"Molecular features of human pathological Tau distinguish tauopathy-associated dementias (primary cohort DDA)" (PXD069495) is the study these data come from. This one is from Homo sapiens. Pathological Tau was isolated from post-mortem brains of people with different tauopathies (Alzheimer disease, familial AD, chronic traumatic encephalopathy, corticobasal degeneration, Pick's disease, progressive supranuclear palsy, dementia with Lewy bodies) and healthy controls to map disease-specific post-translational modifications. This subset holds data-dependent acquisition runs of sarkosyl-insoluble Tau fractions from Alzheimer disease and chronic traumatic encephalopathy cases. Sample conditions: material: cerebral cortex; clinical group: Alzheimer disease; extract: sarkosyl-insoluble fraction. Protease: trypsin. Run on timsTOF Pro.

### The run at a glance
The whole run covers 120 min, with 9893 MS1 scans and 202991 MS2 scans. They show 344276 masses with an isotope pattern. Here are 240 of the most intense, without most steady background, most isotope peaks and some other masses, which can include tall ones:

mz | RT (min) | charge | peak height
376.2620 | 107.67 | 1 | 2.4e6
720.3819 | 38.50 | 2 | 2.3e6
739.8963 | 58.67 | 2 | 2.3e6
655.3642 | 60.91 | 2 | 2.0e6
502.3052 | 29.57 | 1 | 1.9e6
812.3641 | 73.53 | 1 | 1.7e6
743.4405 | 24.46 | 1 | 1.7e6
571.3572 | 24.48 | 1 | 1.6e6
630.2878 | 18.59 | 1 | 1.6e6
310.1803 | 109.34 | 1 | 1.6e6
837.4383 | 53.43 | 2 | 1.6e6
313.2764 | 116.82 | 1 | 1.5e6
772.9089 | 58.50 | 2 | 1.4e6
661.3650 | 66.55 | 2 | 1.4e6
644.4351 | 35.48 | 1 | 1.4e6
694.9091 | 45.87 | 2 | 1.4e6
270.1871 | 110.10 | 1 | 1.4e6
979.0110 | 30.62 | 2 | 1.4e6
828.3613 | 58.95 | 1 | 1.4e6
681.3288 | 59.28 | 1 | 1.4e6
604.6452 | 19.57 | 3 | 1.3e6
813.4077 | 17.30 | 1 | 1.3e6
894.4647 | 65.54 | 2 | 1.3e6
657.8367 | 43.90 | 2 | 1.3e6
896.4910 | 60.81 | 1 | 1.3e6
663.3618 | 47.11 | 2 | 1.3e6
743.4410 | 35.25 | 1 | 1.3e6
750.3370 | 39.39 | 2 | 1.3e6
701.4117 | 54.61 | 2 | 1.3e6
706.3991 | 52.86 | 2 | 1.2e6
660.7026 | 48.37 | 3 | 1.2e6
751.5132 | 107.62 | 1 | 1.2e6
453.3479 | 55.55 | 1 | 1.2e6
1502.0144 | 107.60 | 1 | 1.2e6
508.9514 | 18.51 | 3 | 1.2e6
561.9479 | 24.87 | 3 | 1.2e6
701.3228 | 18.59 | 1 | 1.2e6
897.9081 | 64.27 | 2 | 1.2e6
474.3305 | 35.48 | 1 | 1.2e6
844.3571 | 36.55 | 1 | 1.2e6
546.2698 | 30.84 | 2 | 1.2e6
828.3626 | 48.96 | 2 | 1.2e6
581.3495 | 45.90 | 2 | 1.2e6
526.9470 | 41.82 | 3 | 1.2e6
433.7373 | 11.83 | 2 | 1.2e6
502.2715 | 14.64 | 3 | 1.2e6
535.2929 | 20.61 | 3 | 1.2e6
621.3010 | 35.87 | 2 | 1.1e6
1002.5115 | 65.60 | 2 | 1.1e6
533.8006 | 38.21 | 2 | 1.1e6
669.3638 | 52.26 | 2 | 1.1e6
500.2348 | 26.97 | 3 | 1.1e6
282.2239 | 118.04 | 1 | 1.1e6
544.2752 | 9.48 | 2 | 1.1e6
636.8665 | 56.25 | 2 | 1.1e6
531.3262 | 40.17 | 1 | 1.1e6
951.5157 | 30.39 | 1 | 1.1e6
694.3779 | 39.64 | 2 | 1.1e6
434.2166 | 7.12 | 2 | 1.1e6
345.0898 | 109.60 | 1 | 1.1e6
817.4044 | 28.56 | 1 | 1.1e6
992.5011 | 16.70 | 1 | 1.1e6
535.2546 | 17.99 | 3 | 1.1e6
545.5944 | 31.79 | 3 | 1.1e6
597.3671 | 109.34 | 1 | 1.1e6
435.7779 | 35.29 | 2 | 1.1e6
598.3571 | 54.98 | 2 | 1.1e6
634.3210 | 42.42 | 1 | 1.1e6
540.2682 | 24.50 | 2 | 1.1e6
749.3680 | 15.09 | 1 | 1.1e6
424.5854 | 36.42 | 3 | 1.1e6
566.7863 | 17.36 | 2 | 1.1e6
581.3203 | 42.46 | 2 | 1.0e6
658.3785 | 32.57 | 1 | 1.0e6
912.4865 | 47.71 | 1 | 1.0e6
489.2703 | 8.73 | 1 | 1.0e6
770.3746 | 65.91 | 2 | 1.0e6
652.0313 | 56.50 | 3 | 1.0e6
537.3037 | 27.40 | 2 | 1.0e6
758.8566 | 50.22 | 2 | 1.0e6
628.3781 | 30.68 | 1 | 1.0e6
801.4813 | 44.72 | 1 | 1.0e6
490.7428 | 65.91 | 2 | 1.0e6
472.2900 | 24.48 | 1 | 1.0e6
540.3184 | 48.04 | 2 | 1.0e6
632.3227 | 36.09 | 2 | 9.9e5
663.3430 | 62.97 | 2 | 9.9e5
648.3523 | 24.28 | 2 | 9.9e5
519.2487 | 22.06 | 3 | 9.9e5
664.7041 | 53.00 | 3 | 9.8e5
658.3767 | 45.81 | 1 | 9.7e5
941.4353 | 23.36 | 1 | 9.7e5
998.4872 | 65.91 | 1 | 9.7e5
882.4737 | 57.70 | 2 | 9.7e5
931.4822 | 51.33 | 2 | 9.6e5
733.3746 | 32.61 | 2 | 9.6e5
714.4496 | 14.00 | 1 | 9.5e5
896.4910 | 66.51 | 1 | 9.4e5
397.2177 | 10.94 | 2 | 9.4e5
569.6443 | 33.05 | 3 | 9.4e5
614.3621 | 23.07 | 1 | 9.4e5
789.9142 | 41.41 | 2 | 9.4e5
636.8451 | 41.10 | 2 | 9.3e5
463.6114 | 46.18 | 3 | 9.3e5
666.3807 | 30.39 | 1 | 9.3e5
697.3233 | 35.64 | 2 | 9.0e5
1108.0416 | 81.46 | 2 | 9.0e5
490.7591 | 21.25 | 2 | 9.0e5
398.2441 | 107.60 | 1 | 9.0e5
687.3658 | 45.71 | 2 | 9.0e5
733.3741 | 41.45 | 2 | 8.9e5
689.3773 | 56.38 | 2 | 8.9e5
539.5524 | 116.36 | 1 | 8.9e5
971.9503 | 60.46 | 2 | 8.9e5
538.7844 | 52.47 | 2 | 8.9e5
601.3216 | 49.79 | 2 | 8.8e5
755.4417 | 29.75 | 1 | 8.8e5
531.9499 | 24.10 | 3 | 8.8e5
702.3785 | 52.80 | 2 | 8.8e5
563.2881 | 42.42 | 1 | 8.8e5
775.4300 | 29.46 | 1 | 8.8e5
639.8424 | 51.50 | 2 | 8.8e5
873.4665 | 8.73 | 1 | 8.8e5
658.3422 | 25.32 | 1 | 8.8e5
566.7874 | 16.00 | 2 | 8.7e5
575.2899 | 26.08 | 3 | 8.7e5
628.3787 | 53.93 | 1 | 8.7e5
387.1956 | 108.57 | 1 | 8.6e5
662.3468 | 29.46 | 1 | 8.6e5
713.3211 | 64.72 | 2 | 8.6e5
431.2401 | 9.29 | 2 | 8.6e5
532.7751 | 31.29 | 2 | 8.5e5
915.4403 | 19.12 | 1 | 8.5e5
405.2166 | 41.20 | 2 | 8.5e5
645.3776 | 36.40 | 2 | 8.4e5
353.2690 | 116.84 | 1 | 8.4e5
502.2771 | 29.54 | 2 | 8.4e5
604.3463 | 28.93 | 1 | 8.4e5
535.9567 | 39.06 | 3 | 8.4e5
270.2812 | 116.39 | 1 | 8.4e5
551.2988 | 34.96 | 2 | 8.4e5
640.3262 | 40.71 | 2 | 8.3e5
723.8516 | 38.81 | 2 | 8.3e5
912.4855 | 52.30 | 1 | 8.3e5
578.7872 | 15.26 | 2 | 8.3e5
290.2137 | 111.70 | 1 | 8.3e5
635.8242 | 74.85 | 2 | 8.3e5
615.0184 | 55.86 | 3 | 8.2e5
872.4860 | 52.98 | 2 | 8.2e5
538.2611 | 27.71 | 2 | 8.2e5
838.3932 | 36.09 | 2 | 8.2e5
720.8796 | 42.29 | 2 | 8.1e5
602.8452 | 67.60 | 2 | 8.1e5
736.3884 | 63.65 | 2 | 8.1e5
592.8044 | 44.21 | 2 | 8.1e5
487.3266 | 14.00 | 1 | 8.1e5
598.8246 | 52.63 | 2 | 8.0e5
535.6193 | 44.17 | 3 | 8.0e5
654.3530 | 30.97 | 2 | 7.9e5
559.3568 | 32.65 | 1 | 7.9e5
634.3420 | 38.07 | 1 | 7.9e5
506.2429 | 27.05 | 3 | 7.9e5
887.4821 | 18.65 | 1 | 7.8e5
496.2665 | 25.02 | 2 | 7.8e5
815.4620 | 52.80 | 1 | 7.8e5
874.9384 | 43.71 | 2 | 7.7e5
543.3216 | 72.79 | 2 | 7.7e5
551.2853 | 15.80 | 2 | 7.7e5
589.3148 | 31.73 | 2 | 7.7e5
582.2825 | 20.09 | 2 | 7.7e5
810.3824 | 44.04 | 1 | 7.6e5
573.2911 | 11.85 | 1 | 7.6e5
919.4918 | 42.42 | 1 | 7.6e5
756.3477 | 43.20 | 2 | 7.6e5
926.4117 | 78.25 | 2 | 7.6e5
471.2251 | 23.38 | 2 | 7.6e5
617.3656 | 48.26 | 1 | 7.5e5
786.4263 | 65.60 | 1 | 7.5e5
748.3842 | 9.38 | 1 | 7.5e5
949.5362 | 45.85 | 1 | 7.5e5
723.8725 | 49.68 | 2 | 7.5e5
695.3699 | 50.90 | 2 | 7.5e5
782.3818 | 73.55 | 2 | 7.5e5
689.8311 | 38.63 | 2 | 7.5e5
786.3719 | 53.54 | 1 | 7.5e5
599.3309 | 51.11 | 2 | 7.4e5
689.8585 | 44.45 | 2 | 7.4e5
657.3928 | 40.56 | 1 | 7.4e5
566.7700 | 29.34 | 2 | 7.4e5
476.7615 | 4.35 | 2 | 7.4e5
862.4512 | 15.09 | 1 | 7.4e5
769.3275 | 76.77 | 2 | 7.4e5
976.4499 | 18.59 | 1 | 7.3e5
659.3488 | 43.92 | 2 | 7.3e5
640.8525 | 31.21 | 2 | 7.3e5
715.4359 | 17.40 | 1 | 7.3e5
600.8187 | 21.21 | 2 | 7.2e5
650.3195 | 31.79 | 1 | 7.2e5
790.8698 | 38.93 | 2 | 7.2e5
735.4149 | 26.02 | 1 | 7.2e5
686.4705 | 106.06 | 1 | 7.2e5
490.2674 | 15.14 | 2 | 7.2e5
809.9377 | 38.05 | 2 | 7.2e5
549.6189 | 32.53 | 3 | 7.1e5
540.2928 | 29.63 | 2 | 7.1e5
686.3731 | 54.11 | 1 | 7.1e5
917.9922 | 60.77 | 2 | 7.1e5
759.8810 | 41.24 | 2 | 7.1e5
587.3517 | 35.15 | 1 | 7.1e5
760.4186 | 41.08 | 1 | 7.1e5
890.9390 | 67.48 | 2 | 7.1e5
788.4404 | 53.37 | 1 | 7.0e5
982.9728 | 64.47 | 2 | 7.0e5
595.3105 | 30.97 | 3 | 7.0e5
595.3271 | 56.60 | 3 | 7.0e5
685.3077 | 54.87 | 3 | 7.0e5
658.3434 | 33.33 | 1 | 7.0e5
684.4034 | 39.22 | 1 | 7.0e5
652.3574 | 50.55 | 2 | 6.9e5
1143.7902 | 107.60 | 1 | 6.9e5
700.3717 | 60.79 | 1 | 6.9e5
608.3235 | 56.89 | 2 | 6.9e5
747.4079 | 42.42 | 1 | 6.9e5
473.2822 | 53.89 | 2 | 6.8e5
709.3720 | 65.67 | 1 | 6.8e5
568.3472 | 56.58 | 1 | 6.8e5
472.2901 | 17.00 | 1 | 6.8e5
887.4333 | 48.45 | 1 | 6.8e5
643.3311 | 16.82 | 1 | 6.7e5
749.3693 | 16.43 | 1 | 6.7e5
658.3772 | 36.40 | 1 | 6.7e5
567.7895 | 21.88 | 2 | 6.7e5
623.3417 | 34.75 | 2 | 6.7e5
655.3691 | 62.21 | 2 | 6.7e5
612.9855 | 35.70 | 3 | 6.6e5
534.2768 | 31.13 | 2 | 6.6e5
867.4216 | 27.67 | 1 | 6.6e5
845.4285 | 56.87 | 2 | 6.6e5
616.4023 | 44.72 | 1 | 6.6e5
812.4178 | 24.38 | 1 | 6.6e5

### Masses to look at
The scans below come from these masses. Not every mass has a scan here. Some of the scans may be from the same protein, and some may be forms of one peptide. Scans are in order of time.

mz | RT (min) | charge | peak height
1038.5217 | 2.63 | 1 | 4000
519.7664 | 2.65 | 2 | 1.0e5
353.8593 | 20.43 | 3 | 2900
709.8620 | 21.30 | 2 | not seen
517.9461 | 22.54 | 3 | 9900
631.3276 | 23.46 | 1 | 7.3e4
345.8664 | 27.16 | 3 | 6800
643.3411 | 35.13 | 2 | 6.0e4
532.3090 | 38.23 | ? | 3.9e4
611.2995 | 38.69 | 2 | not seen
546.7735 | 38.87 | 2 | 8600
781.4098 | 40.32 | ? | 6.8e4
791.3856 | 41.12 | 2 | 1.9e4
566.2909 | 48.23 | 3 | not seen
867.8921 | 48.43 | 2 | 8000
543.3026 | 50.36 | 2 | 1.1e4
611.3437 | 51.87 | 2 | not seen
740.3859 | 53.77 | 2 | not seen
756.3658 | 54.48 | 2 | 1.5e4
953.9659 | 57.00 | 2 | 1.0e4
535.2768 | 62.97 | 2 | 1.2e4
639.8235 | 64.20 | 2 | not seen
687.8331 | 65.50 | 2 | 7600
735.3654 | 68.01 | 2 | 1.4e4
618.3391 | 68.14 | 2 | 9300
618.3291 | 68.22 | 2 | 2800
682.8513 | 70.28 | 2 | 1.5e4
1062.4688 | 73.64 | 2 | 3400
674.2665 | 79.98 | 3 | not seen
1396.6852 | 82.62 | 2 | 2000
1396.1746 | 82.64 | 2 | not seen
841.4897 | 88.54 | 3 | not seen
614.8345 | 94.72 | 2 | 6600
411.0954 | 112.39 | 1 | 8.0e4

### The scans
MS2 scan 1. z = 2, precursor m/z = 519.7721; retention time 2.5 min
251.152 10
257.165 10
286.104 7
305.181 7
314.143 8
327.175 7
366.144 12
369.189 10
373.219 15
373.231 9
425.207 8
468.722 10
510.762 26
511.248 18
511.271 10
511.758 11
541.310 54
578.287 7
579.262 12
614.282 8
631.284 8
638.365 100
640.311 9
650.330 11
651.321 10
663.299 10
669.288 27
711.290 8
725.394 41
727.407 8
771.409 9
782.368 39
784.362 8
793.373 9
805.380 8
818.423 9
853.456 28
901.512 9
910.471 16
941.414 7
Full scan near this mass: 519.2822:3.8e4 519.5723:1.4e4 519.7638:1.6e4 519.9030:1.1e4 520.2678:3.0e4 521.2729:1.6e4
Peaks accounted for:
| m/z | ion |
|---|---|
| 373.219 | y3 |
| 541.310 | y5 |
| 638.365 | y6 |
| 725.394 | y7 |
| 853.456 | y8 |
| 910.471 | y9 |
| 314.143 | b3 |
| 510.762 | p-H2O 2+ |
| 511.248 | p-NH3 2+ |
Candidates, best first:
* QGQSPPAPTR	99%
Source protein: Cytoskeleton-associated protein 5 (CKAP5, Q14008)

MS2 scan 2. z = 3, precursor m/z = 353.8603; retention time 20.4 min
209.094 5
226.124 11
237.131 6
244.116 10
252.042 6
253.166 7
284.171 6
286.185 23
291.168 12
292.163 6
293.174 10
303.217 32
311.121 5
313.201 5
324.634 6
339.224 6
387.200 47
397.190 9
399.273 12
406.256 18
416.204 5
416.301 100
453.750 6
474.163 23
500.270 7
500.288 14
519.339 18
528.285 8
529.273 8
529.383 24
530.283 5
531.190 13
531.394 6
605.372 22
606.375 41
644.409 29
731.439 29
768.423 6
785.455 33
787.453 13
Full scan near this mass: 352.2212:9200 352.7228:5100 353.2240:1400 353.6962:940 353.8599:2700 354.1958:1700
Peaks accounted for:
| m/z | ion |
|---|---|
| 303.217 | y2 |
| 416.301 | y3 |
| 529.383 | y4 |
| 644.409 | y5 |
| 731.439 | y6 |
| 531.190 | b5 |
| 286.185 | y2-NH3 |
| 399.273 | y3-NH3 |
| 311.121 | b3-H2O |
| 530.283 | p 2+ |
Candidates, best first:
* GPC(+71.04)SDILKR	99%
Source protein: cAMP-dependent protein kinase type I-alpha regulatory subunit (PRKAR1A, P10644)

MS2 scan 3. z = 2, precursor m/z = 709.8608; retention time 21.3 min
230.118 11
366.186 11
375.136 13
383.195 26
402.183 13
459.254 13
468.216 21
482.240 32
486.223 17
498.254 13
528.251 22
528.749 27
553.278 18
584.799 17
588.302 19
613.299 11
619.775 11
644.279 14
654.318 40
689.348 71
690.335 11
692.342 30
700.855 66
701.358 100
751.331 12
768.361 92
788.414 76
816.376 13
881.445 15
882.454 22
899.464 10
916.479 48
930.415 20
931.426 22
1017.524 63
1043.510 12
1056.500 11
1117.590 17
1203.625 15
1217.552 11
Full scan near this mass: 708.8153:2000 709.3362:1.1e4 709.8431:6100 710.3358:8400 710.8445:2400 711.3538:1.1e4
Peaks accounted for:
| m/z | ion |
|---|---|
| 459.254 | y4 |
| 588.302 | y5 |
| 689.348 | y6 |
| 788.414 | y7 |
| 916.479 | y8 |
| 1017.524 | y9 |
| 1203.625 | y11 |
| 486.223 | b5-NH3 |
| 613.299 | b6-H2O |
| 700.855 | p-H2O 2+ |
| 701.358 | p-H2O 2+ isotope |
Candidates, best first:
* QSSVTQVTEQSPK	99%
Source protein: Zinc finger protein 638 (ZNF638, Q14966)

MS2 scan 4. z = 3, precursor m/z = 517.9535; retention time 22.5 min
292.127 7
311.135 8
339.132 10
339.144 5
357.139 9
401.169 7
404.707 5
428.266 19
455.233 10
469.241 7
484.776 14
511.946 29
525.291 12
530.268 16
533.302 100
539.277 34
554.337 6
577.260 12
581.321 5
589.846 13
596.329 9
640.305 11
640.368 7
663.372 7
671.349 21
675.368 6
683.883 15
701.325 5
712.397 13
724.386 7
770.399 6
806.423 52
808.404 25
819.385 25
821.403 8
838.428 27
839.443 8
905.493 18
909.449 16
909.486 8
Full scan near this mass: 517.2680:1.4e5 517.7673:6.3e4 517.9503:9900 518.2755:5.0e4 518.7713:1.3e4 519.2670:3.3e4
Peaks accounted for:
| m/z | ion |
|---|---|
| 484.776 | y8 2+ |
| 533.302 | y9 2+ |
| 589.846 | y10 2+ |
| 640.368 | y11 2+ |
| 683.883 | y12 2+ |
| 712.397 | y13 2+ |
| 525.291 | y4-NH3 |
| 596.329 | y5-NH3 |
| 724.386 | y6-NH3 |
| 838.428 | y7-NH3 |
| 675.368 | y12-NH3 2+ |
| 357.139 | b4-NH3 |
| 469.241 | b5-H2O |
| 511.946 | p-H2O 3+ |
Candidates, best first:
* QGSTIPINQARPNR	90%
Source protein: Cytosolic 10-formyltetrahydrofolate dehydrogenase (ALDH1L1, O75891) (or a close relative)

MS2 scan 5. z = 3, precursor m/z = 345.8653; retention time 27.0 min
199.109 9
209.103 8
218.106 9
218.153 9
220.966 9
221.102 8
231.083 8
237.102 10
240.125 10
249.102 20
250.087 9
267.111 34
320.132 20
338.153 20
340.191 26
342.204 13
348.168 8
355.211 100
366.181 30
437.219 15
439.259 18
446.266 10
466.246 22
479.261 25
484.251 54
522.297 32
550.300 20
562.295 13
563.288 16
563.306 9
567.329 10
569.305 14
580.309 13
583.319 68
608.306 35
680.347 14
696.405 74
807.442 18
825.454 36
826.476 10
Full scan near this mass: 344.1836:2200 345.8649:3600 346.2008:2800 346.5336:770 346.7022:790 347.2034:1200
Peaks accounted for:
| m/z | ion |
|---|---|
| 218.153 | y2 |
| 355.211 | y3 |
| 484.251 | y4 |
| 583.319 | y5 |
| 696.405 | y6 |
| 825.454 | y7 |
| 340.191 | b3 |
| 466.246 | y4-H2O |
| 807.442 | y7-H2O |
| 209.103 | internal HA |
| 249.102 | internal EH-H2O |
| 267.111 | internal EH |
| 342.204 | internal ELV |
| 348.168 | internal VEH-H2O |
| 366.181 | internal VEH |
| 437.219 | internal VEHA |
| 439.259 | internal PELV |
| 479.261 | internal LVEH |
Candidates, best first:
* LPELVEHAK	99%
Source protein: Methylmalonate-semialdehyde/malonate-semialdehyde dehydrogenase [acylating], mitochondrial (ALDH6A1, Q02252)

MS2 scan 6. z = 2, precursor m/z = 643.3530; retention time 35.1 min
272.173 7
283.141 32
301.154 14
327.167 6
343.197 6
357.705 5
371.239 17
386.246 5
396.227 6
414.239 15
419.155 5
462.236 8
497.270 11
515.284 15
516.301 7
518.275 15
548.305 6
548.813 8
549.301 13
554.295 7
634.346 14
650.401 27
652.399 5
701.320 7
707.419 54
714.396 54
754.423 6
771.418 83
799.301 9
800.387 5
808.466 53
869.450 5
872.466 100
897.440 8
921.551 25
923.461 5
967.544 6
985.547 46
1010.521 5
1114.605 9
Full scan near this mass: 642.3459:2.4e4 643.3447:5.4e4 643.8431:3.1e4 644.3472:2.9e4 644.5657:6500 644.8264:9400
Peaks accounted for:
| m/z | ion |
|---|---|
| 371.239 | y3 |
| 518.275 | y4 |
| 714.396 | y6 |
| 357.705 | y6 2+ |
| 771.418 | y7 |
| 872.466 | y8 |
| 985.547 | y9 |
| 301.154 | b3 |
| 414.239 | b4 |
| 515.284 | b5 |
| 650.401 | y6-CH4SO |
| 707.419 | y7-CH4SO |
| 808.466 | y8-CH4SO |
| 921.551 | y9-CH4SO |
| 967.544 | y9-H2O |
| 548.305 | y10-H2O 2+ |
| 283.141 | b3-H2O |
| 396.227 | b4-H2O |
| 497.270 | b5-H2O |
| 554.295 | b6-H2O |
| 897.440 | b9-H2O |
| 634.346 | p-H2O 2+ |
| 343.197 | internal TQL |
Candidates, best first:
* ATQLTGPVM(+15.99)PVR	98%
Source protein: Large ribosomal subunit protein eL13 (RPL13, P26373)

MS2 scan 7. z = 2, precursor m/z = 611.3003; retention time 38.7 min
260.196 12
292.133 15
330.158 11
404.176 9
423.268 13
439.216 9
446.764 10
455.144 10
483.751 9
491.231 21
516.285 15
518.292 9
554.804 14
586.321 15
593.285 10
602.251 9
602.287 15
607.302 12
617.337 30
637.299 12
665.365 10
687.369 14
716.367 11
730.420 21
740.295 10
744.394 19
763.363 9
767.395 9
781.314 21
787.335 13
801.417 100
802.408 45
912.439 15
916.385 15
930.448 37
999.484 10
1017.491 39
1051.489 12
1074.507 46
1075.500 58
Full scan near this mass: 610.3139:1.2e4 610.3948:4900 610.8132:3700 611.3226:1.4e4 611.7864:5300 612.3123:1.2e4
Peaks accounted for:
| m/z | ion |
|---|---|
| 260.196 | y2 |
| 423.268 | y3 |
| 586.321 | y4 |
| 687.369 | y5 |
| 744.394 | y6 |
| 801.417 | y7 |
| 930.448 | y8 |
| 1017.491 | y9 |
| 1074.507 | y10 |
| 292.133 | b3 |
| 912.439 | y8-H2O |
| 999.484 | y9-H2O |
| 781.314 | b8-H2O |
| 602.287 | p-H2O 2+ |
Candidates, best first:
* FGSEGGTYYIK	99%
Source protein: RNA-binding protein RO60 (RO60, P10155)

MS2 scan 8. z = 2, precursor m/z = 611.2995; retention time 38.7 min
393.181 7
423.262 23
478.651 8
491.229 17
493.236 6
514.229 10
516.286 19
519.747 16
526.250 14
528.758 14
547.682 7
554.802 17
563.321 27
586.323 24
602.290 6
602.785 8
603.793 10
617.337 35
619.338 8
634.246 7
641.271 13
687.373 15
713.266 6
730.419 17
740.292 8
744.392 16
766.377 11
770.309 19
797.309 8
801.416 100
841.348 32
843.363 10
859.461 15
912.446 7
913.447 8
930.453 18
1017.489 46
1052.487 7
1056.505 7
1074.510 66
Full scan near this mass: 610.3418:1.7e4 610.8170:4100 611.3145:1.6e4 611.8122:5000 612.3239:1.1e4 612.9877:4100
Same precursor as scan 7 and at about the same time. Shared peaks include scan 7's y3, y4, y5, y6, y7, y8, y9 and y10.
Peaks accounted for:
| m/z | ion |
|---|---|
| 423.262 | y3 |
| 586.323 | y4 |
| 687.373 | y5 |
| 744.392 | y6 |
| 801.416 | y7 |
| 930.453 | y8 |
| 1017.489 | y9 |
| 1074.510 | y10 |
| 912.446 | y8-H2O |
| 1056.505 | y10-H2O |
| 528.758 | y10-H2O 2+ |
| 602.290 | p-H2O 2+ |
| 602.785 | p-NH3 2+ |
| 913.447 | y8-H2O isotope |
Candidates, best first:
* FGSEGGTYYIK	99%
Source protein: RNA-binding protein RO60 (RO60, P10155)

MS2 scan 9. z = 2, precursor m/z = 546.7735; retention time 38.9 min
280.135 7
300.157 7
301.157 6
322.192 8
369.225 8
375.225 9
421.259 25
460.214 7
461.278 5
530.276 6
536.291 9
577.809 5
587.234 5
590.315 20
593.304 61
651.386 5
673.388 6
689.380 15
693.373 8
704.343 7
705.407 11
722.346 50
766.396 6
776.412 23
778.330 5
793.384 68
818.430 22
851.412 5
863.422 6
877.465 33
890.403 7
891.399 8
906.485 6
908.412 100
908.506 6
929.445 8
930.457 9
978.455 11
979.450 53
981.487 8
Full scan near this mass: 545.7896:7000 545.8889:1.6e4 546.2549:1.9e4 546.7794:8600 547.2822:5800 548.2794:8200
Peaks accounted for:
| m/z | ion |
|---|---|
| 322.192 | y2 |
| 421.259 | y3 |
| 536.291 | y4 |
| 593.304 | y5 |
| 722.346 | y6 |
| 793.384 | y7 |
| 908.412 | y8 |
| 979.450 | y9 |
| 300.157 | b3 |
| 704.343 | y6-H2O |
| 890.403 | y8-H2O |
| 891.399 | y8-NH3 |
Candidates, best first:
* LADAEGDVFR	99%
Source protein: Methylmalonate-semialdehyde/malonate-semialdehyde dehydrogenase [acylating], mitochondrial (ALDH6A1, Q02252)

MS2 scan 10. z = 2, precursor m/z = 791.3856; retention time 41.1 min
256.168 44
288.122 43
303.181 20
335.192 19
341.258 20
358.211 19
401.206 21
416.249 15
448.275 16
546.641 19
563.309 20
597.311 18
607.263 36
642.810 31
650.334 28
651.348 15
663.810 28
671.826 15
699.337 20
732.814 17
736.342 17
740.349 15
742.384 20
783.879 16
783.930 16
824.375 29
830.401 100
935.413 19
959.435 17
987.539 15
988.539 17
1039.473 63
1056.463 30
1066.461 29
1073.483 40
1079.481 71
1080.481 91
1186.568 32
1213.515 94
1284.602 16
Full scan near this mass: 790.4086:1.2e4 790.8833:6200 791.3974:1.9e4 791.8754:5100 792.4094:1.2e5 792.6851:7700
Peaks accounted for:
| m/z | ion |
|---|---|
| 335.192 | y3 |
| 448.275 | y4 |
| 563.309 | y5 |
| 650.334 | y6 |
| 824.375 | y7 |
| 1039.473 | y9 |
| 1213.515 | y10 |
| 607.263 | y10 2+ |
| 663.810 | y11 2+ |
| 699.337 | y12 2+ |
| 256.168 | b3 |
| 935.413 | y8-NH3 |
Candidates, best first:
* ALAIC(+71.04)SQC(+71.04)SDISTK	99%
Source protein: RNA-binding protein RO60 (RO60, P10155)

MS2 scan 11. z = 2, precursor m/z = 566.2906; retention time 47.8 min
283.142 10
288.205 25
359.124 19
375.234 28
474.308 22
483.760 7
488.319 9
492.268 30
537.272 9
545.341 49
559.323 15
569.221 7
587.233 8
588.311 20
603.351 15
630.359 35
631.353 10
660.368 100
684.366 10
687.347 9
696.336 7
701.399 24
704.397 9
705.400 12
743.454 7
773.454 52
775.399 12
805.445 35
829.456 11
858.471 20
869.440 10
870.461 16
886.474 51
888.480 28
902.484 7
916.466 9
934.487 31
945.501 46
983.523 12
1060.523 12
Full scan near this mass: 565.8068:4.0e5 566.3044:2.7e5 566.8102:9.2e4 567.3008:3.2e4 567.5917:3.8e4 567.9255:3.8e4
Peaks accounted for:
| m/z | ion |
|---|---|
| 375.234 | y3 |
| 474.308 | y4 |
| 545.341 | y5 |
| 660.368 | y6 |
| 773.454 | y7 |
| 888.480 | y8 |
| 945.501 | y9 |
| 1060.523 | y10 |
| 359.124 | b4 |
| 587.233 | b6 |
| 870.461 | y8-H2O |
| 569.221 | b6-H2O |
Candidates, best first:
* ADGDLDAVLSR	99%
Source protein: Cytosolic 10-formyltetrahydrofolate dehydrogenase (ALDH1L1, O75891)

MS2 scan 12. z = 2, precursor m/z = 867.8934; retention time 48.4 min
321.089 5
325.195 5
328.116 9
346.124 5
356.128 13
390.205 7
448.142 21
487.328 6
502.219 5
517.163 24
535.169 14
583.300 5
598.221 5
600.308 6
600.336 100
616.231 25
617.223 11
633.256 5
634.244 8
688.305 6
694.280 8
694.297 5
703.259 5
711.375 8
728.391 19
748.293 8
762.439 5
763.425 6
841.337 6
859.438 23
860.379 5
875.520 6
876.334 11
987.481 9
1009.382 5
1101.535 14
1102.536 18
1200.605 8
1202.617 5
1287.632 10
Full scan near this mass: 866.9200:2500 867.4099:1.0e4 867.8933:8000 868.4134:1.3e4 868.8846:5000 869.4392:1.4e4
Peaks accounted for:
| m/z | ion |
|---|---|
| 390.205 | y3 |
| 600.336 | y5 |
| 728.391 | y6 |
| 859.438 | y7 |
| 987.481 | y8 |
| 1101.535 | y9 |
| 1200.605 | y10 |
| 1287.632 | y11 |
| 448.142 | b3 |
| 535.169 | b4 |
| 634.244 | b5 |
| 748.293 | b6 |
| 876.334 | b7 |
| 583.300 | y5-NH3 |
| 711.375 | y6-NH3 |
| 517.163 | b4-H2O |
| 616.231 | b5-H2O |
| 328.116 | internal EES-H2O |
| 346.124 | internal EES |
| 1102.536 | y9 isotope |
Candidates, best first:
* (+42.01)-M(+15.99)EESVNQMQPLNEK	99%
Source protein: RNA-binding protein RO60 (RO60, P10155)

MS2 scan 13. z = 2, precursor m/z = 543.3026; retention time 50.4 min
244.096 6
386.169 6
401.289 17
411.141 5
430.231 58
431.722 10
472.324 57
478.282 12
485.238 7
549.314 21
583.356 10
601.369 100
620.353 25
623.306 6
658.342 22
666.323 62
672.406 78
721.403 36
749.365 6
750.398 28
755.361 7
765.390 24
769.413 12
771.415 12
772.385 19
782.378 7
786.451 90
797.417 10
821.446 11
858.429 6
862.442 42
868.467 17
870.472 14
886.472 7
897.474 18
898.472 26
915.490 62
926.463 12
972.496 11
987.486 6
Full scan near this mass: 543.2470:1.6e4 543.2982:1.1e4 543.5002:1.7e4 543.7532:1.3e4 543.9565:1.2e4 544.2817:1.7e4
Peaks accounted for:
| m/z | ion |
|---|---|
| 401.289 | y3 |
| 472.324 | y4 |
| 601.369 | y5 |
| 672.406 | y6 |
| 786.451 | y7 |
| 915.490 | y8 |
| 485.238 | b5 |
| 583.356 | y5-H2O |
| 897.474 | y8-H2O |
| 898.472 | y8-NH3 |
| 244.096 | internal EN |
| 386.169 | internal NAEA |
Candidates, best first:
* GLENAEALIR	99%
Source protein: RNA-binding protein RO60 (RO60, P10155)

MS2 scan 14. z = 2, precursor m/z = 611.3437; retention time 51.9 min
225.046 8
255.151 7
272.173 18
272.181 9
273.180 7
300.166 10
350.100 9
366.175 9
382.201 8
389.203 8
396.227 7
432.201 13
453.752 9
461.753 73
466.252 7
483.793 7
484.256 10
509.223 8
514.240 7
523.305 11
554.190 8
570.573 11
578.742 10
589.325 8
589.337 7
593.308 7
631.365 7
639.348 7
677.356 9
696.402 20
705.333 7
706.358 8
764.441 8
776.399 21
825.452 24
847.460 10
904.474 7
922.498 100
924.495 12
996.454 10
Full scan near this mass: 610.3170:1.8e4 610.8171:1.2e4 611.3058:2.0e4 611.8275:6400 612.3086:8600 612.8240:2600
Compared with scan 5, the neutral mass is about 186.10 Da heavier. The peaks in common include that scan's y4, y6 and y7.
Peaks accounted for:
| m/z | ion |
|---|---|
| 484.256 | y4 |
| 696.402 | y6 |
| 825.452 | y7 |
| 922.498 | y8 |
| 461.753 | y8 2+ |
| 300.166 | b2 |
| 639.348 | b5 |
| 272.173 | a2 |
| 366.175 | internal VEH |
Candidates, best first:
* WLPELVEHAK	95%
Source protein: Methylmalonate-semialdehyde/malonate-semialdehyde dehydrogenase [acylating], mitochondrial (ALDH6A1, Q02252)

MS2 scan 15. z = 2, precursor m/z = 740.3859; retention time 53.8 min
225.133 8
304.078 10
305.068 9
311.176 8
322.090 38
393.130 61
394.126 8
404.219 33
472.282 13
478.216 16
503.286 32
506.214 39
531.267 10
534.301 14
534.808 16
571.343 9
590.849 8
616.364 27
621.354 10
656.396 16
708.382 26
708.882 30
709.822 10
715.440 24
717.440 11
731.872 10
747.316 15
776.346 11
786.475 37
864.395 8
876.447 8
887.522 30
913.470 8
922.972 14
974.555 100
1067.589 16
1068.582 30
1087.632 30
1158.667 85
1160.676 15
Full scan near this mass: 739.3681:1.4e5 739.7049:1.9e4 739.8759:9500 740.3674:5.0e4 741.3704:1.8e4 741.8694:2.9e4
Peaks accounted for:
| m/z | ion |
|---|---|
| 404.219 | y4 |
| 503.286 | y5 |
| 616.364 | y6 |
| 715.440 | y7 |
| 786.475 | y8 |
| 887.522 | y9 |
| 974.555 | y10 |
| 1087.632 | y11 |
| 1158.667 | y12 |
| 322.090 | b2 |
| 393.130 | b3 |
| 506.214 | b4 |
| 864.395 | b8 |
| 304.078 | b2-H2O |
| 747.316 | b7-H2O |
| 478.216 | a4 |
| 708.382 | p-CH4SO 2+ |
| 731.872 | p-NH3 2+ |
| 708.882 | p-CH4SO 2+ isotope |
Candidates, best first:
* C(+71.04)M(+15.99)ALSTAVLVGEAK	99%
Source protein: Methylmalonate-semialdehyde/malonate-semialdehyde dehydrogenase [acylating], mitochondrial (ALDH6A1, Q02252)

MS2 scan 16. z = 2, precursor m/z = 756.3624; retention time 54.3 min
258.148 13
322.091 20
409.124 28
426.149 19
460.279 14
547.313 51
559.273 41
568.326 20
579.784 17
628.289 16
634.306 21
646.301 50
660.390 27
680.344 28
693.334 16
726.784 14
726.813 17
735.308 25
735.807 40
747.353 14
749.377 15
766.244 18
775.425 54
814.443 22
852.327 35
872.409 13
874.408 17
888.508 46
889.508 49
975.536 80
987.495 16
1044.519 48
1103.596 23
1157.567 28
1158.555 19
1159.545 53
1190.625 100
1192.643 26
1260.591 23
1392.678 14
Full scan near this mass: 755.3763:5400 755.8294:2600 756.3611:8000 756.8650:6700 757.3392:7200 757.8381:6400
Peaks accounted for:
| m/z | ion |
|---|---|
| 460.279 | y4 |
| 547.313 | y5 |
| 660.390 | y6 |
| 775.425 | y7 |
| 888.508 | y8 |
| 975.536 | y9 |
| 1103.596 | y10 |
| 1190.625 | y11 |
| 322.091 | b2 |
| 409.124 | b3 |
| 852.327 | b7 |
| 747.353 | p-H2O 2+ |
| 889.508 | y8 isotope |
Candidates, best first:
* C(+71.04)M(+15.99)SQSLDLSELAK	99%
Source protein: a variant or close relative of ARF GTPase-activating protein GIT1 (GIT1, Q9Y2X7)

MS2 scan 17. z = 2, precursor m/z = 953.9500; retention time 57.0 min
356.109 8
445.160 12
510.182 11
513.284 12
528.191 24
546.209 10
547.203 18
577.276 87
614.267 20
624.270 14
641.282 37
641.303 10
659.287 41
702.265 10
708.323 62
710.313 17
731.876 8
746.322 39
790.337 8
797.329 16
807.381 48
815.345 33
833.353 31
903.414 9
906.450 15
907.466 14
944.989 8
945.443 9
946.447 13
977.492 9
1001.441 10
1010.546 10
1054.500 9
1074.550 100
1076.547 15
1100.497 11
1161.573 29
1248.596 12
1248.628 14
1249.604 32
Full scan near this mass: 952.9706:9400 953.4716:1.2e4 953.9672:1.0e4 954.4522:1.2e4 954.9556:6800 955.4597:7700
Peaks accounted for:
| m/z | ion |
|---|---|
| 577.276 | y5 |
| 708.323 | y6 |
| 807.381 | y7 |
| 906.450 | y8 |
| 977.492 | y9 |
| 1074.550 | y10 |
| 1161.573 | y11 |
| 1248.596 | y12 |
| 731.876 | y14 2+ |
| 445.160 | b4 |
| 546.209 | b5 |
| 659.287 | b6 |
| 746.322 | b7 |
| 833.353 | b8 |
| 1001.441 | b10 |
| 1100.497 | b11 |
| 1010.546 | y10-CH4SO |
| 356.109 | b3-H2O |
| 528.191 | b5-H2O |
| 641.282 | b6-H2O |
| 815.345 | b8-H2O |
| 945.443 | p-NH3 2+ |
Candidates, best first:
* EEDATLSSPAVVMPTM(+15.99)GR	99%
Source protein: Methylmalonate-semialdehyde/malonate-semialdehyde dehydrogenase [acylating], mitochondrial (ALDH6A1, Q02252)

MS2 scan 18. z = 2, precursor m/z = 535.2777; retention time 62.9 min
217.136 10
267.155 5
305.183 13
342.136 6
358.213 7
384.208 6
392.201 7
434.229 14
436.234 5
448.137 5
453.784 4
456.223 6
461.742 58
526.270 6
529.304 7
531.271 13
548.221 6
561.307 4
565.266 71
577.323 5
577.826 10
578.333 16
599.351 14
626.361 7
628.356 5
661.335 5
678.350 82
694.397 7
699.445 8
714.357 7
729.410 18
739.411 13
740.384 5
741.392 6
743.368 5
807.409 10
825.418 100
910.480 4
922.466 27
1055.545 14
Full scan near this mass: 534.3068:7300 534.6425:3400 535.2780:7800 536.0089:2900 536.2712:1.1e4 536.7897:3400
Peaks accounted for:
| m/z | ion |
|---|---|
| 305.183 | y3 |
| 434.229 | y4 |
| 565.266 | y5 |
| 678.350 | y6 |
| 825.418 | y7 |
| 922.466 | y8 |
| 461.742 | y8 2+ |
| 392.201 | b3 |
| 661.335 | y6-NH3 |
| 807.409 | y7-H2O |
| 217.136 | a2 |
| 526.270 | p-H2O 2+ |
| 358.213 | internal PFI |
Candidates, best first:
* FPFIMEGTK	99%
Source protein: Cytoskeleton-associated protein 5 (CKAP5, Q14008)

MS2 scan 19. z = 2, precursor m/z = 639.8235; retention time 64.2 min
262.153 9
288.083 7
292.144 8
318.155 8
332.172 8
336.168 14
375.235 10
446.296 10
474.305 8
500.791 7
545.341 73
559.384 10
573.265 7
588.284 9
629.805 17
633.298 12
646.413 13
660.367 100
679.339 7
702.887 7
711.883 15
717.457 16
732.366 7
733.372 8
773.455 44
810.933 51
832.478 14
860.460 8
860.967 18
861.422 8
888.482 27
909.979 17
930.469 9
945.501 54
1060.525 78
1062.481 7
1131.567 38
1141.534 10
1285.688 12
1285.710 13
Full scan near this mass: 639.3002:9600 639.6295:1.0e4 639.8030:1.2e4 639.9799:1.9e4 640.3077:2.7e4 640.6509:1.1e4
Relative to scan 11, this peptide measures about 147.07 Da heavier. The peaks in common include that scan's y3, y4, y5, y6, y7, y8, y9 and y10.
Peaks accounted for:
| m/z | ion |
|---|---|
| 262.153 | y2 |
| 375.235 | y3 |
| 474.305 | y4 |
| 545.341 | y5 |
| 660.367 | y6 |
| 773.455 | y7 |
| 888.482 | y8 |
| 945.501 | y9 |
| 1060.525 | y10 |
| 1131.567 | y11 |
| 288.083 | internal DGD |
Candidates, best first:
* FADGDLDAVLSR	99%
Source protein: Cytosolic 10-formyltetrahydrofolate dehydrogenase (ALDH1L1, O75891)

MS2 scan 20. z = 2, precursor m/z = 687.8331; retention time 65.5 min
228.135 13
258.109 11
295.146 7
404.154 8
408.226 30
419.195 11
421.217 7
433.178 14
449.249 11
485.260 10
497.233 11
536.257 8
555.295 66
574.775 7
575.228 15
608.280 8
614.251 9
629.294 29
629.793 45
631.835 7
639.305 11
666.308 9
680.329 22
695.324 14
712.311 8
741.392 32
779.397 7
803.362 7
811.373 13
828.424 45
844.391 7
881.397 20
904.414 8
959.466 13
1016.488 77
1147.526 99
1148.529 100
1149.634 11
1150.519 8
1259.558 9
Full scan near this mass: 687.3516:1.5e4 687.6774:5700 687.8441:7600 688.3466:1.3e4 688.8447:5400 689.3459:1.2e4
Peaks accounted for:
| m/z | ion |
|---|---|
| 408.226 | y3 |
| 555.295 | y4 |
| 741.392 | y6 |
| 828.424 | y7 |
| 959.466 | y8 |
| 1016.488 | y9 |
| 1147.526 | y10 |
| 228.135 | b2 |
| 629.294 | y11-H2O 2+ |
| 629.793 | y11-NH3 2+ |
| 295.146 | internal FF |
| 1148.529 | y10 isotope |
Candidates, best first:
* VQMGMSSVFFNK	99%
Source protein: Cytosolic 10-formyltetrahydrofolate dehydrogenase (ALDH1L1, O75891)

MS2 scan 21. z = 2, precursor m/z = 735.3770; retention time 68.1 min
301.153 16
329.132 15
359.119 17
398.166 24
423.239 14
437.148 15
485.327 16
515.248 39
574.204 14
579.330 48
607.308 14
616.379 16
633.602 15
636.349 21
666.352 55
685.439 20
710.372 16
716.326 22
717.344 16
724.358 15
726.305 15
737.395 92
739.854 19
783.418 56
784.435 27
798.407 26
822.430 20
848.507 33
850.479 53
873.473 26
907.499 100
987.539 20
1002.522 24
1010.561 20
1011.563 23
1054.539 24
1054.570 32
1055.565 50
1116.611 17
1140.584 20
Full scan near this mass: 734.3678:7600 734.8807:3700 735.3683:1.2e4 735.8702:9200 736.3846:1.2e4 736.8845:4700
Peaks accounted for:
| m/z | ion |
|---|---|
| 423.239 | y3 |
| 579.330 | y5 |
| 666.352 | y6 |
| 737.395 | y7 |
| 850.479 | y8 |
| 907.499 | y9 |
| 1054.570 | y10 |
| 398.166 | b4-H2O |
| 716.326 | b7-NH3 |
Candidates, best first:
* NATEFGLASGVFTR	99%
Source protein: Cytosolic 10-formyltetrahydrofolate dehydrogenase (ALDH1L1, O75891)

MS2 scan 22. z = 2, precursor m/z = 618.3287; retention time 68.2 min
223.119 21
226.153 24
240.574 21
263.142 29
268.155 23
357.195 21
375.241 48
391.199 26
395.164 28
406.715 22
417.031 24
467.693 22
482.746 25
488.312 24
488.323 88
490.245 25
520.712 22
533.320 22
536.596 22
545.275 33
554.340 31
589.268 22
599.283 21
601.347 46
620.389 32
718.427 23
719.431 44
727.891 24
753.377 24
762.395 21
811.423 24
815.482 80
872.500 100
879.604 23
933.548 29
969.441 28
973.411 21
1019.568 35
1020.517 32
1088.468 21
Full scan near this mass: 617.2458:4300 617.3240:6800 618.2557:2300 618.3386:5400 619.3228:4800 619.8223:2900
Peaks accounted for:
| m/z | ion |
|---|---|
| 375.241 | y3 |
| 488.323 | y4 |
| 718.427 | y6 |
| 815.482 | y7 |
| 872.500 | y8 |
| 1019.568 | y9 |
| 601.347 | y5-H2O |
| 599.283 | b6-H2O |
| 554.340 | internal PVMII |
Candidates, best first:
* ESFGPVMIISR	99%
Source protein: Cytosolic 10-formyltetrahydrofolate dehydrogenase (ALDH1L1, O75891)

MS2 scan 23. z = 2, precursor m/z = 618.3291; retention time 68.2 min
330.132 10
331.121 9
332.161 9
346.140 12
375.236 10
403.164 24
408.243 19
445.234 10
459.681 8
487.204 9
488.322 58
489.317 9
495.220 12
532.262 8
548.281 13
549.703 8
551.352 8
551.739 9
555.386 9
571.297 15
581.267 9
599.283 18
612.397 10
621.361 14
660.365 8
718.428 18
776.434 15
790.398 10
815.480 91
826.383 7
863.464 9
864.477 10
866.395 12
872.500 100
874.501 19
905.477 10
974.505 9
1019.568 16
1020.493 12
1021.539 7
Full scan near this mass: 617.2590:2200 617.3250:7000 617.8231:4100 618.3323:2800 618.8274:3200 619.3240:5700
Same precursor as scan 22 and at about the same time. Recurring here: scan 22's y3, y4, y6, y7, y8 and y9.
Peaks accounted for:
| m/z | ion |
|---|---|
| 375.236 | y3 |
| 488.322 | y4 |
| 718.428 | y6 |
| 815.480 | y7 |
| 408.243 | y7 2+ |
| 872.500 | y8 |
| 1019.568 | y9 |
| 974.505 | b9 |
| 346.140 | b3-H2O |
| 403.164 | b4-H2O |
| 599.283 | b6-H2O |
Candidates, best first:
* ESFGPVMIISR	99%
Source protein: Cytosolic 10-formyltetrahydrofolate dehydrogenase (ALDH1L1, O75891)

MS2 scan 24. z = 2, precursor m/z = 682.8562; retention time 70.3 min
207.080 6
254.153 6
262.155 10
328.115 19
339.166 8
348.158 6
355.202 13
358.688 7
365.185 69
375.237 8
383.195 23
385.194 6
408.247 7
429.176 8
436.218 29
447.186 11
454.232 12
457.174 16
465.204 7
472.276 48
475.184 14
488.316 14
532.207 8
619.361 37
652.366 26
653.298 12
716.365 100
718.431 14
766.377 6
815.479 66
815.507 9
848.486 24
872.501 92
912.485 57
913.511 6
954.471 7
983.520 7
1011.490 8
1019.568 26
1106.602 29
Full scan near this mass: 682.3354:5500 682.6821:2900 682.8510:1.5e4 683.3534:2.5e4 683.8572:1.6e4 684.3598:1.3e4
Compared with scan 23, this peptide measures about 129.05 Da heavier. The peaks in common include that scan's y3, y4, y6, y7, y7 2+, y8 and y9.
Peaks accounted for:
| m/z | ion |
|---|---|
| 262.155 | y2 |
| 375.237 | y3 |
| 488.316 | y4 |
| 619.361 | y5 |
| 718.431 | y6 |
| 815.479 | y7 |
| 408.247 | y7 2+ |
| 872.501 | y8 |
| 1019.568 | y9 |
| 1106.602 | y10 |
| 328.115 | b3-H2O |
| 475.184 | b4-H2O |
| 532.207 | b5-H2O |
| 254.153 | internal GPV |
| 385.194 | internal GPVM |
Candidates, best first:
* EESFGPVMIISR	99%
Source protein: Cytosolic 10-formyltetrahydrofolate dehydrogenase (ALDH1L1, O75891)

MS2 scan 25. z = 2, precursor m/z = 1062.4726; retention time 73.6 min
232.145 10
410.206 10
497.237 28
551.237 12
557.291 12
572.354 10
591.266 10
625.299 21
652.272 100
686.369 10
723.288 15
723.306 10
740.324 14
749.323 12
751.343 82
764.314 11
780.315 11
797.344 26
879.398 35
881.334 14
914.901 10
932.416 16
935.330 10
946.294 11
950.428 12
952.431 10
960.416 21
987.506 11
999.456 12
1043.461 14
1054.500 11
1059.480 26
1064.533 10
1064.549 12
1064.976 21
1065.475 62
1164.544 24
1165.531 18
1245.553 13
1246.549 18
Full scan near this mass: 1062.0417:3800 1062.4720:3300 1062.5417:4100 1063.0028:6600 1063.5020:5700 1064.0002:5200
Peaks accounted for:
| m/z | ion |
|---|---|
| 652.272 | y5 |
| 751.343 | y6 |
| 879.398 | y7 |
| 1065.475 | y8 |
| 1164.544 | y9 |
| 914.901 | y15 2+ |
| 950.428 | y16 2+ |
| 410.206 | b4 |
| 497.237 | b5 |
| 625.299 | b6 |
| 740.324 | b7 |
| 797.344 | b8 |
| 960.416 | b9 |
| 1059.480 | b10 |
| 1245.553 | b11 |
| 723.288 | b7-NH3 |
| 780.315 | b8-NH3 |
| 932.416 | a9 |
| 1246.549 | b11 isotope |
Candidates, best first:
* (-17.03)-QIANSQDGYVWQVTDM(+15.99)NR	99%
Source protein: RNA-binding protein RO60 (RO60, P10155)

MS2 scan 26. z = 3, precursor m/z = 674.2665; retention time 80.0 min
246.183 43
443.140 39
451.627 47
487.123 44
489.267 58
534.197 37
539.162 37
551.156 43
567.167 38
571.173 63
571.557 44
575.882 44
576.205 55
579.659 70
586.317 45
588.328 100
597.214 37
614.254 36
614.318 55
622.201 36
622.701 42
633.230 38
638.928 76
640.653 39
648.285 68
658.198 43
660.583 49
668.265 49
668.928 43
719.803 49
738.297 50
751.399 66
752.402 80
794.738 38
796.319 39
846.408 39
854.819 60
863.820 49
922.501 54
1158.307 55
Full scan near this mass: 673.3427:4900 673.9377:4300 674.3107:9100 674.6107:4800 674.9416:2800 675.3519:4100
Peaks accounted for:
| m/z | ion |
|---|---|
| 738.297 | y6 |
Candidates, best first:
* M(+15.99)LGEDSDEEEEMDTSER with an M+3 precursor	45%
* MLGEDSDEEEEM(+15.99)DTSER with an M+3 precursor	15%
Source protein: Kanadaptin (SLC4A1AP, Q9BWU0), if the peptide is right

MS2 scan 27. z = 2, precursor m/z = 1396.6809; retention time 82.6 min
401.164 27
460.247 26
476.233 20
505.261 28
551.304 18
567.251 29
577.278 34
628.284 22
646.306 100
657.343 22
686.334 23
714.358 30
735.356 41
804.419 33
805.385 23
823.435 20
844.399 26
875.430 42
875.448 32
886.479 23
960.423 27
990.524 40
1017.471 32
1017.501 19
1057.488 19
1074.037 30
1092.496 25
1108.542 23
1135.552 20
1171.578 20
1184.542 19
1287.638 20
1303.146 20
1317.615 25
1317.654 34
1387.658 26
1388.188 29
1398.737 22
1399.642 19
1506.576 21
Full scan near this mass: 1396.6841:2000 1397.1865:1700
Peaks accounted for:
| m/z | ion |
|---|---|
| 476.233 | y4 |
| 577.278 | y5 |
| 804.419 | y7 |
| 875.448 | y8 |
| 1074.037 | y20 2+ |
| 646.306 | b6 |
| 844.399 | b8 |
| 401.164 | b4-H2O |
| 628.284 | b6-H2O |
| 1184.542 | b12-H2O |
| 1387.658 | p-H2O 2+ |
| 1388.188 | p-NH3 2+ |
Candidates, best first:
* TSETINPTDGSVIC(+71.04)Q(+0.98)VSLAQVTDVDK	50%
* TSETINPTDGSVIC(+71.04)QVSLAQVTDVDK with an M+1 precursor	5%
Source protein: Cytosolic 10-formyltetrahydrofolate dehydrogenase (ALDH1L1, O75891), if the peptide is right

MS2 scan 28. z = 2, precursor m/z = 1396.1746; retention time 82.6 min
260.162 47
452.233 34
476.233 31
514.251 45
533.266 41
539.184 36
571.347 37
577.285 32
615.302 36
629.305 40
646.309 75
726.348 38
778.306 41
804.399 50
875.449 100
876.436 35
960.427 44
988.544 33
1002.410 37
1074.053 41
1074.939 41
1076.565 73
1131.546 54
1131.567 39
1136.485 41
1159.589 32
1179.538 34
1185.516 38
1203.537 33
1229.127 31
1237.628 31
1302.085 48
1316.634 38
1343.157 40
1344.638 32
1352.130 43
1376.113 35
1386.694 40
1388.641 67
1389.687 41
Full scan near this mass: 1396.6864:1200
Peaks accounted for:
| m/z | ion |
|---|---|
| 476.233 | y4 |
| 577.285 | y5 |
| 804.399 | y7 |
| 875.449 | y8 |
| 988.544 | y9 |
| 1237.628 | y23 2+ |
| 646.309 | b6 |
| 1229.127 | y23-NH3 2+ |
| 514.251 | b5-H2O |
| 1185.516 | b12-NH3 |
Candidates, best first:
* TSETINPTDGSVIC(+71.04)QVSLAQVTDVDK	90%
Source protein: Cytosolic 10-formyltetrahydrofolate dehydrogenase (ALDH1L1, O75891)

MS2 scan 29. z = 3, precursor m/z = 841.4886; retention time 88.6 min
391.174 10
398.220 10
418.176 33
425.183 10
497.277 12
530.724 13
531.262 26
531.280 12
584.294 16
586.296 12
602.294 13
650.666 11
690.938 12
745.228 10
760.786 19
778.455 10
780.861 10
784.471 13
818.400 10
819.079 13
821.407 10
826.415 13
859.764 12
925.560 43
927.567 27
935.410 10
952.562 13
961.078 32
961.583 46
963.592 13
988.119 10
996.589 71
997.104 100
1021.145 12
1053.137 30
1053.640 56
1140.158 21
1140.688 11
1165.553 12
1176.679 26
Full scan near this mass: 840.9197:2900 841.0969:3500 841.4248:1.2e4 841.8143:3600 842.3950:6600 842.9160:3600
Peaks accounted for:
| m/z | ion |
|---|---|
| 925.560 | y18 2+ |
| 961.078 | y19 2+ |
| 996.589 | y20 2+ |
| 1053.137 | y21 2+ |
| 1140.158 | y22 2+ |
| 418.176 | b4 |
| 531.262 | b5 |
| 602.294 | b6 |
| 952.562 | y19-NH3 2+ |
| 584.294 | b6-H2O |
| 961.583 | y19 2+ isotope |
| 1053.640 | y21 2+ isotope |
Candidates, best first:
* TAAC(+71.04)LAAGNTVVIKPAQVTPLTALK	60%
Source protein: Cytosolic 10-formyltetrahydrofolate dehydrogenase (ALDH1L1, O75891), if the peptide is right

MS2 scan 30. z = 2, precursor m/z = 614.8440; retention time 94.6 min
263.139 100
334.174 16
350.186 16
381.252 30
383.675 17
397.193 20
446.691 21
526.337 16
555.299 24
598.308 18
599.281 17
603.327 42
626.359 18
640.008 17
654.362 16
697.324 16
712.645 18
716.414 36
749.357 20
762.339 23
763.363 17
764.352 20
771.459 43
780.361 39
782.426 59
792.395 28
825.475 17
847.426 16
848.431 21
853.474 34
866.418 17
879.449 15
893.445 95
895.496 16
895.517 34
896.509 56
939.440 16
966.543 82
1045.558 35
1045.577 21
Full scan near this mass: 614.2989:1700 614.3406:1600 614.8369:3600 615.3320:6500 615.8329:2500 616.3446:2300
Peaks accounted for:
| m/z | ion |
|---|---|
| 263.139 | y2 |
| 334.174 | y3 |
| 749.357 | y7 |
| 848.431 | y8 |
| 381.252 | b4 |
| 654.362 | b6 |
| 782.426 | b8 |
| 895.517 | b9 |
| 966.543 | b10 |
| 1045.577 | b11-H2O |
Candidates, best first:
* LPLGVC(+71.04)AGIAPF	99%
Source protein: Methylmalonate-semialdehyde/malonate-semialdehyde dehydrogenase [acylating], mitochondrial (ALDH6A1, Q02252)

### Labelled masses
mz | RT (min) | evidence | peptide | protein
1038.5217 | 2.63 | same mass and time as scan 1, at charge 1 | QGQSPPAPTR | CKAP5
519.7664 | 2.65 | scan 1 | QGQSPPAPTR | CKAP5
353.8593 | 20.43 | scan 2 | GPC(+71.04)SDILKR | PRKAR1A
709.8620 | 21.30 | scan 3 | QSSVTQVTEQSPK | ZNF638
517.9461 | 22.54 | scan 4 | QGSTIPINQARPNR | ALDH1L1 (or a close relative)
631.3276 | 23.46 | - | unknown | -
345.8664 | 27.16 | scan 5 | LPELVEHAK | ALDH6A1
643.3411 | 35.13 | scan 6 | ATQLTGPVM(+15.99)PVR | RPL13
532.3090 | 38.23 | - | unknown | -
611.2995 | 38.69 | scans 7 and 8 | FGSEGGTYYIK | RO60
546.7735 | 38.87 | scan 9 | LADAEGDVFR | ALDH6A1
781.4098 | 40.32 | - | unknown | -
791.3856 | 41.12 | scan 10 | ALAIC(+71.04)SQC(+71.04)SDISTK | RO60
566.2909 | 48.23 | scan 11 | ADGDLDAVLSR | ALDH1L1
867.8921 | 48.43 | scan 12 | (+42.01)-M(+15.99)EESVNQMQPLNEK | RO60
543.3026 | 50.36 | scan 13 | GLENAEALIR | RO60
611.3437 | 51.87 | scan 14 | WLPELVEHAK | ALDH6A1
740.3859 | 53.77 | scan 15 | C(+71.04)M(+15.99)ALSTAVLVGEAK | ALDH6A1
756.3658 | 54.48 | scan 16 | C(+71.04)M(+15.99)SQSLDLSELAK | a variant or close relative of GIT1
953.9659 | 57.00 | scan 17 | EEDATLSSPAVVMPTM(+15.99)GR | ALDH6A1
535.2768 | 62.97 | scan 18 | FPFIMEGTK | CKAP5
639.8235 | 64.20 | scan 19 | FADGDLDAVLSR | ALDH1L1
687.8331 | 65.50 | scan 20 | VQMGMSSVFFNK | ALDH1L1
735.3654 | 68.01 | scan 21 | NATEFGLASGVFTR | ALDH1L1
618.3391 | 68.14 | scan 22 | ESFGPVMIISR | ALDH1L1
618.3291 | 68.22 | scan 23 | ESFGPVMIISR | ALDH1L1
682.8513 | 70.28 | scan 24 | EESFGPVMIISR | ALDH1L1
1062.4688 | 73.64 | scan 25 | (-17.03)-QIANSQDGYVWQVTDM(+15.99)NR | RO60
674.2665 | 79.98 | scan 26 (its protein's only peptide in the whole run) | M(+15.99)LGEDSDEEEEMDTSER with an M+3 precursor (only a guess) | SLC4A1AP, if the peptide is right (rests on one peptide)
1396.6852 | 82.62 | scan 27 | TSETINPTDGSVIC(+71.04)Q(+0.98)VSLAQVTDVDK (only a guess) | ALDH1L1, if the peptide is right
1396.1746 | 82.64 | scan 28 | TSETINPTDGSVIC(+71.04)QVSLAQVTDVDK | ALDH1L1
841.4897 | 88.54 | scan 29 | TAAC(+71.04)LAAGNTVVIKPAQVTPLTALK (uncertain) | ALDH1L1, if the peptide is right
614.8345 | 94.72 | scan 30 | LPLGVC(+71.04)AGIAPF | ALDH6A1
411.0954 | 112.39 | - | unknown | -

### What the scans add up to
- Scans 1 and 18: 2 peptides of Cytoskeleton-associated protein 5 (CKAP5, Q14008). These scans cover residues 813-822 and 1326-1334 of its 2032 residues.
- Scans 4, 11, 19, 20, 21, 22, 23, 24 and 28: 8 peptides of Cytosolic 10-formyltetrahydrofolate dehydrogenase (ALDH1L1, O75891). These scans cover residues 438-463, 541-554, 692-703, 803-826 and 828-841 of its 902 residues. 1 of the peptides could also come from a close relative. Scans 27 and 29 may belong here too.
- Scans 5, 9, 14, 15, 17 and 30: 6 peptides of Methylmalonate-semialdehyde/malonate-semialdehyde dehydrogenase [acylating], mitochondrial (ALDH6A1, Q02252). These scans cover residues 131-140, 174-185, 317-330, 332-341 and 518-535 of its 535 residues.
- Scans 7, 8, 10, 12, 13 and 25: 5 peptides of RNA-binding protein RO60 (RO60, P10155). These scans cover residues 1-32, 39-49, 54-63 and 95-108 of its 538 residues.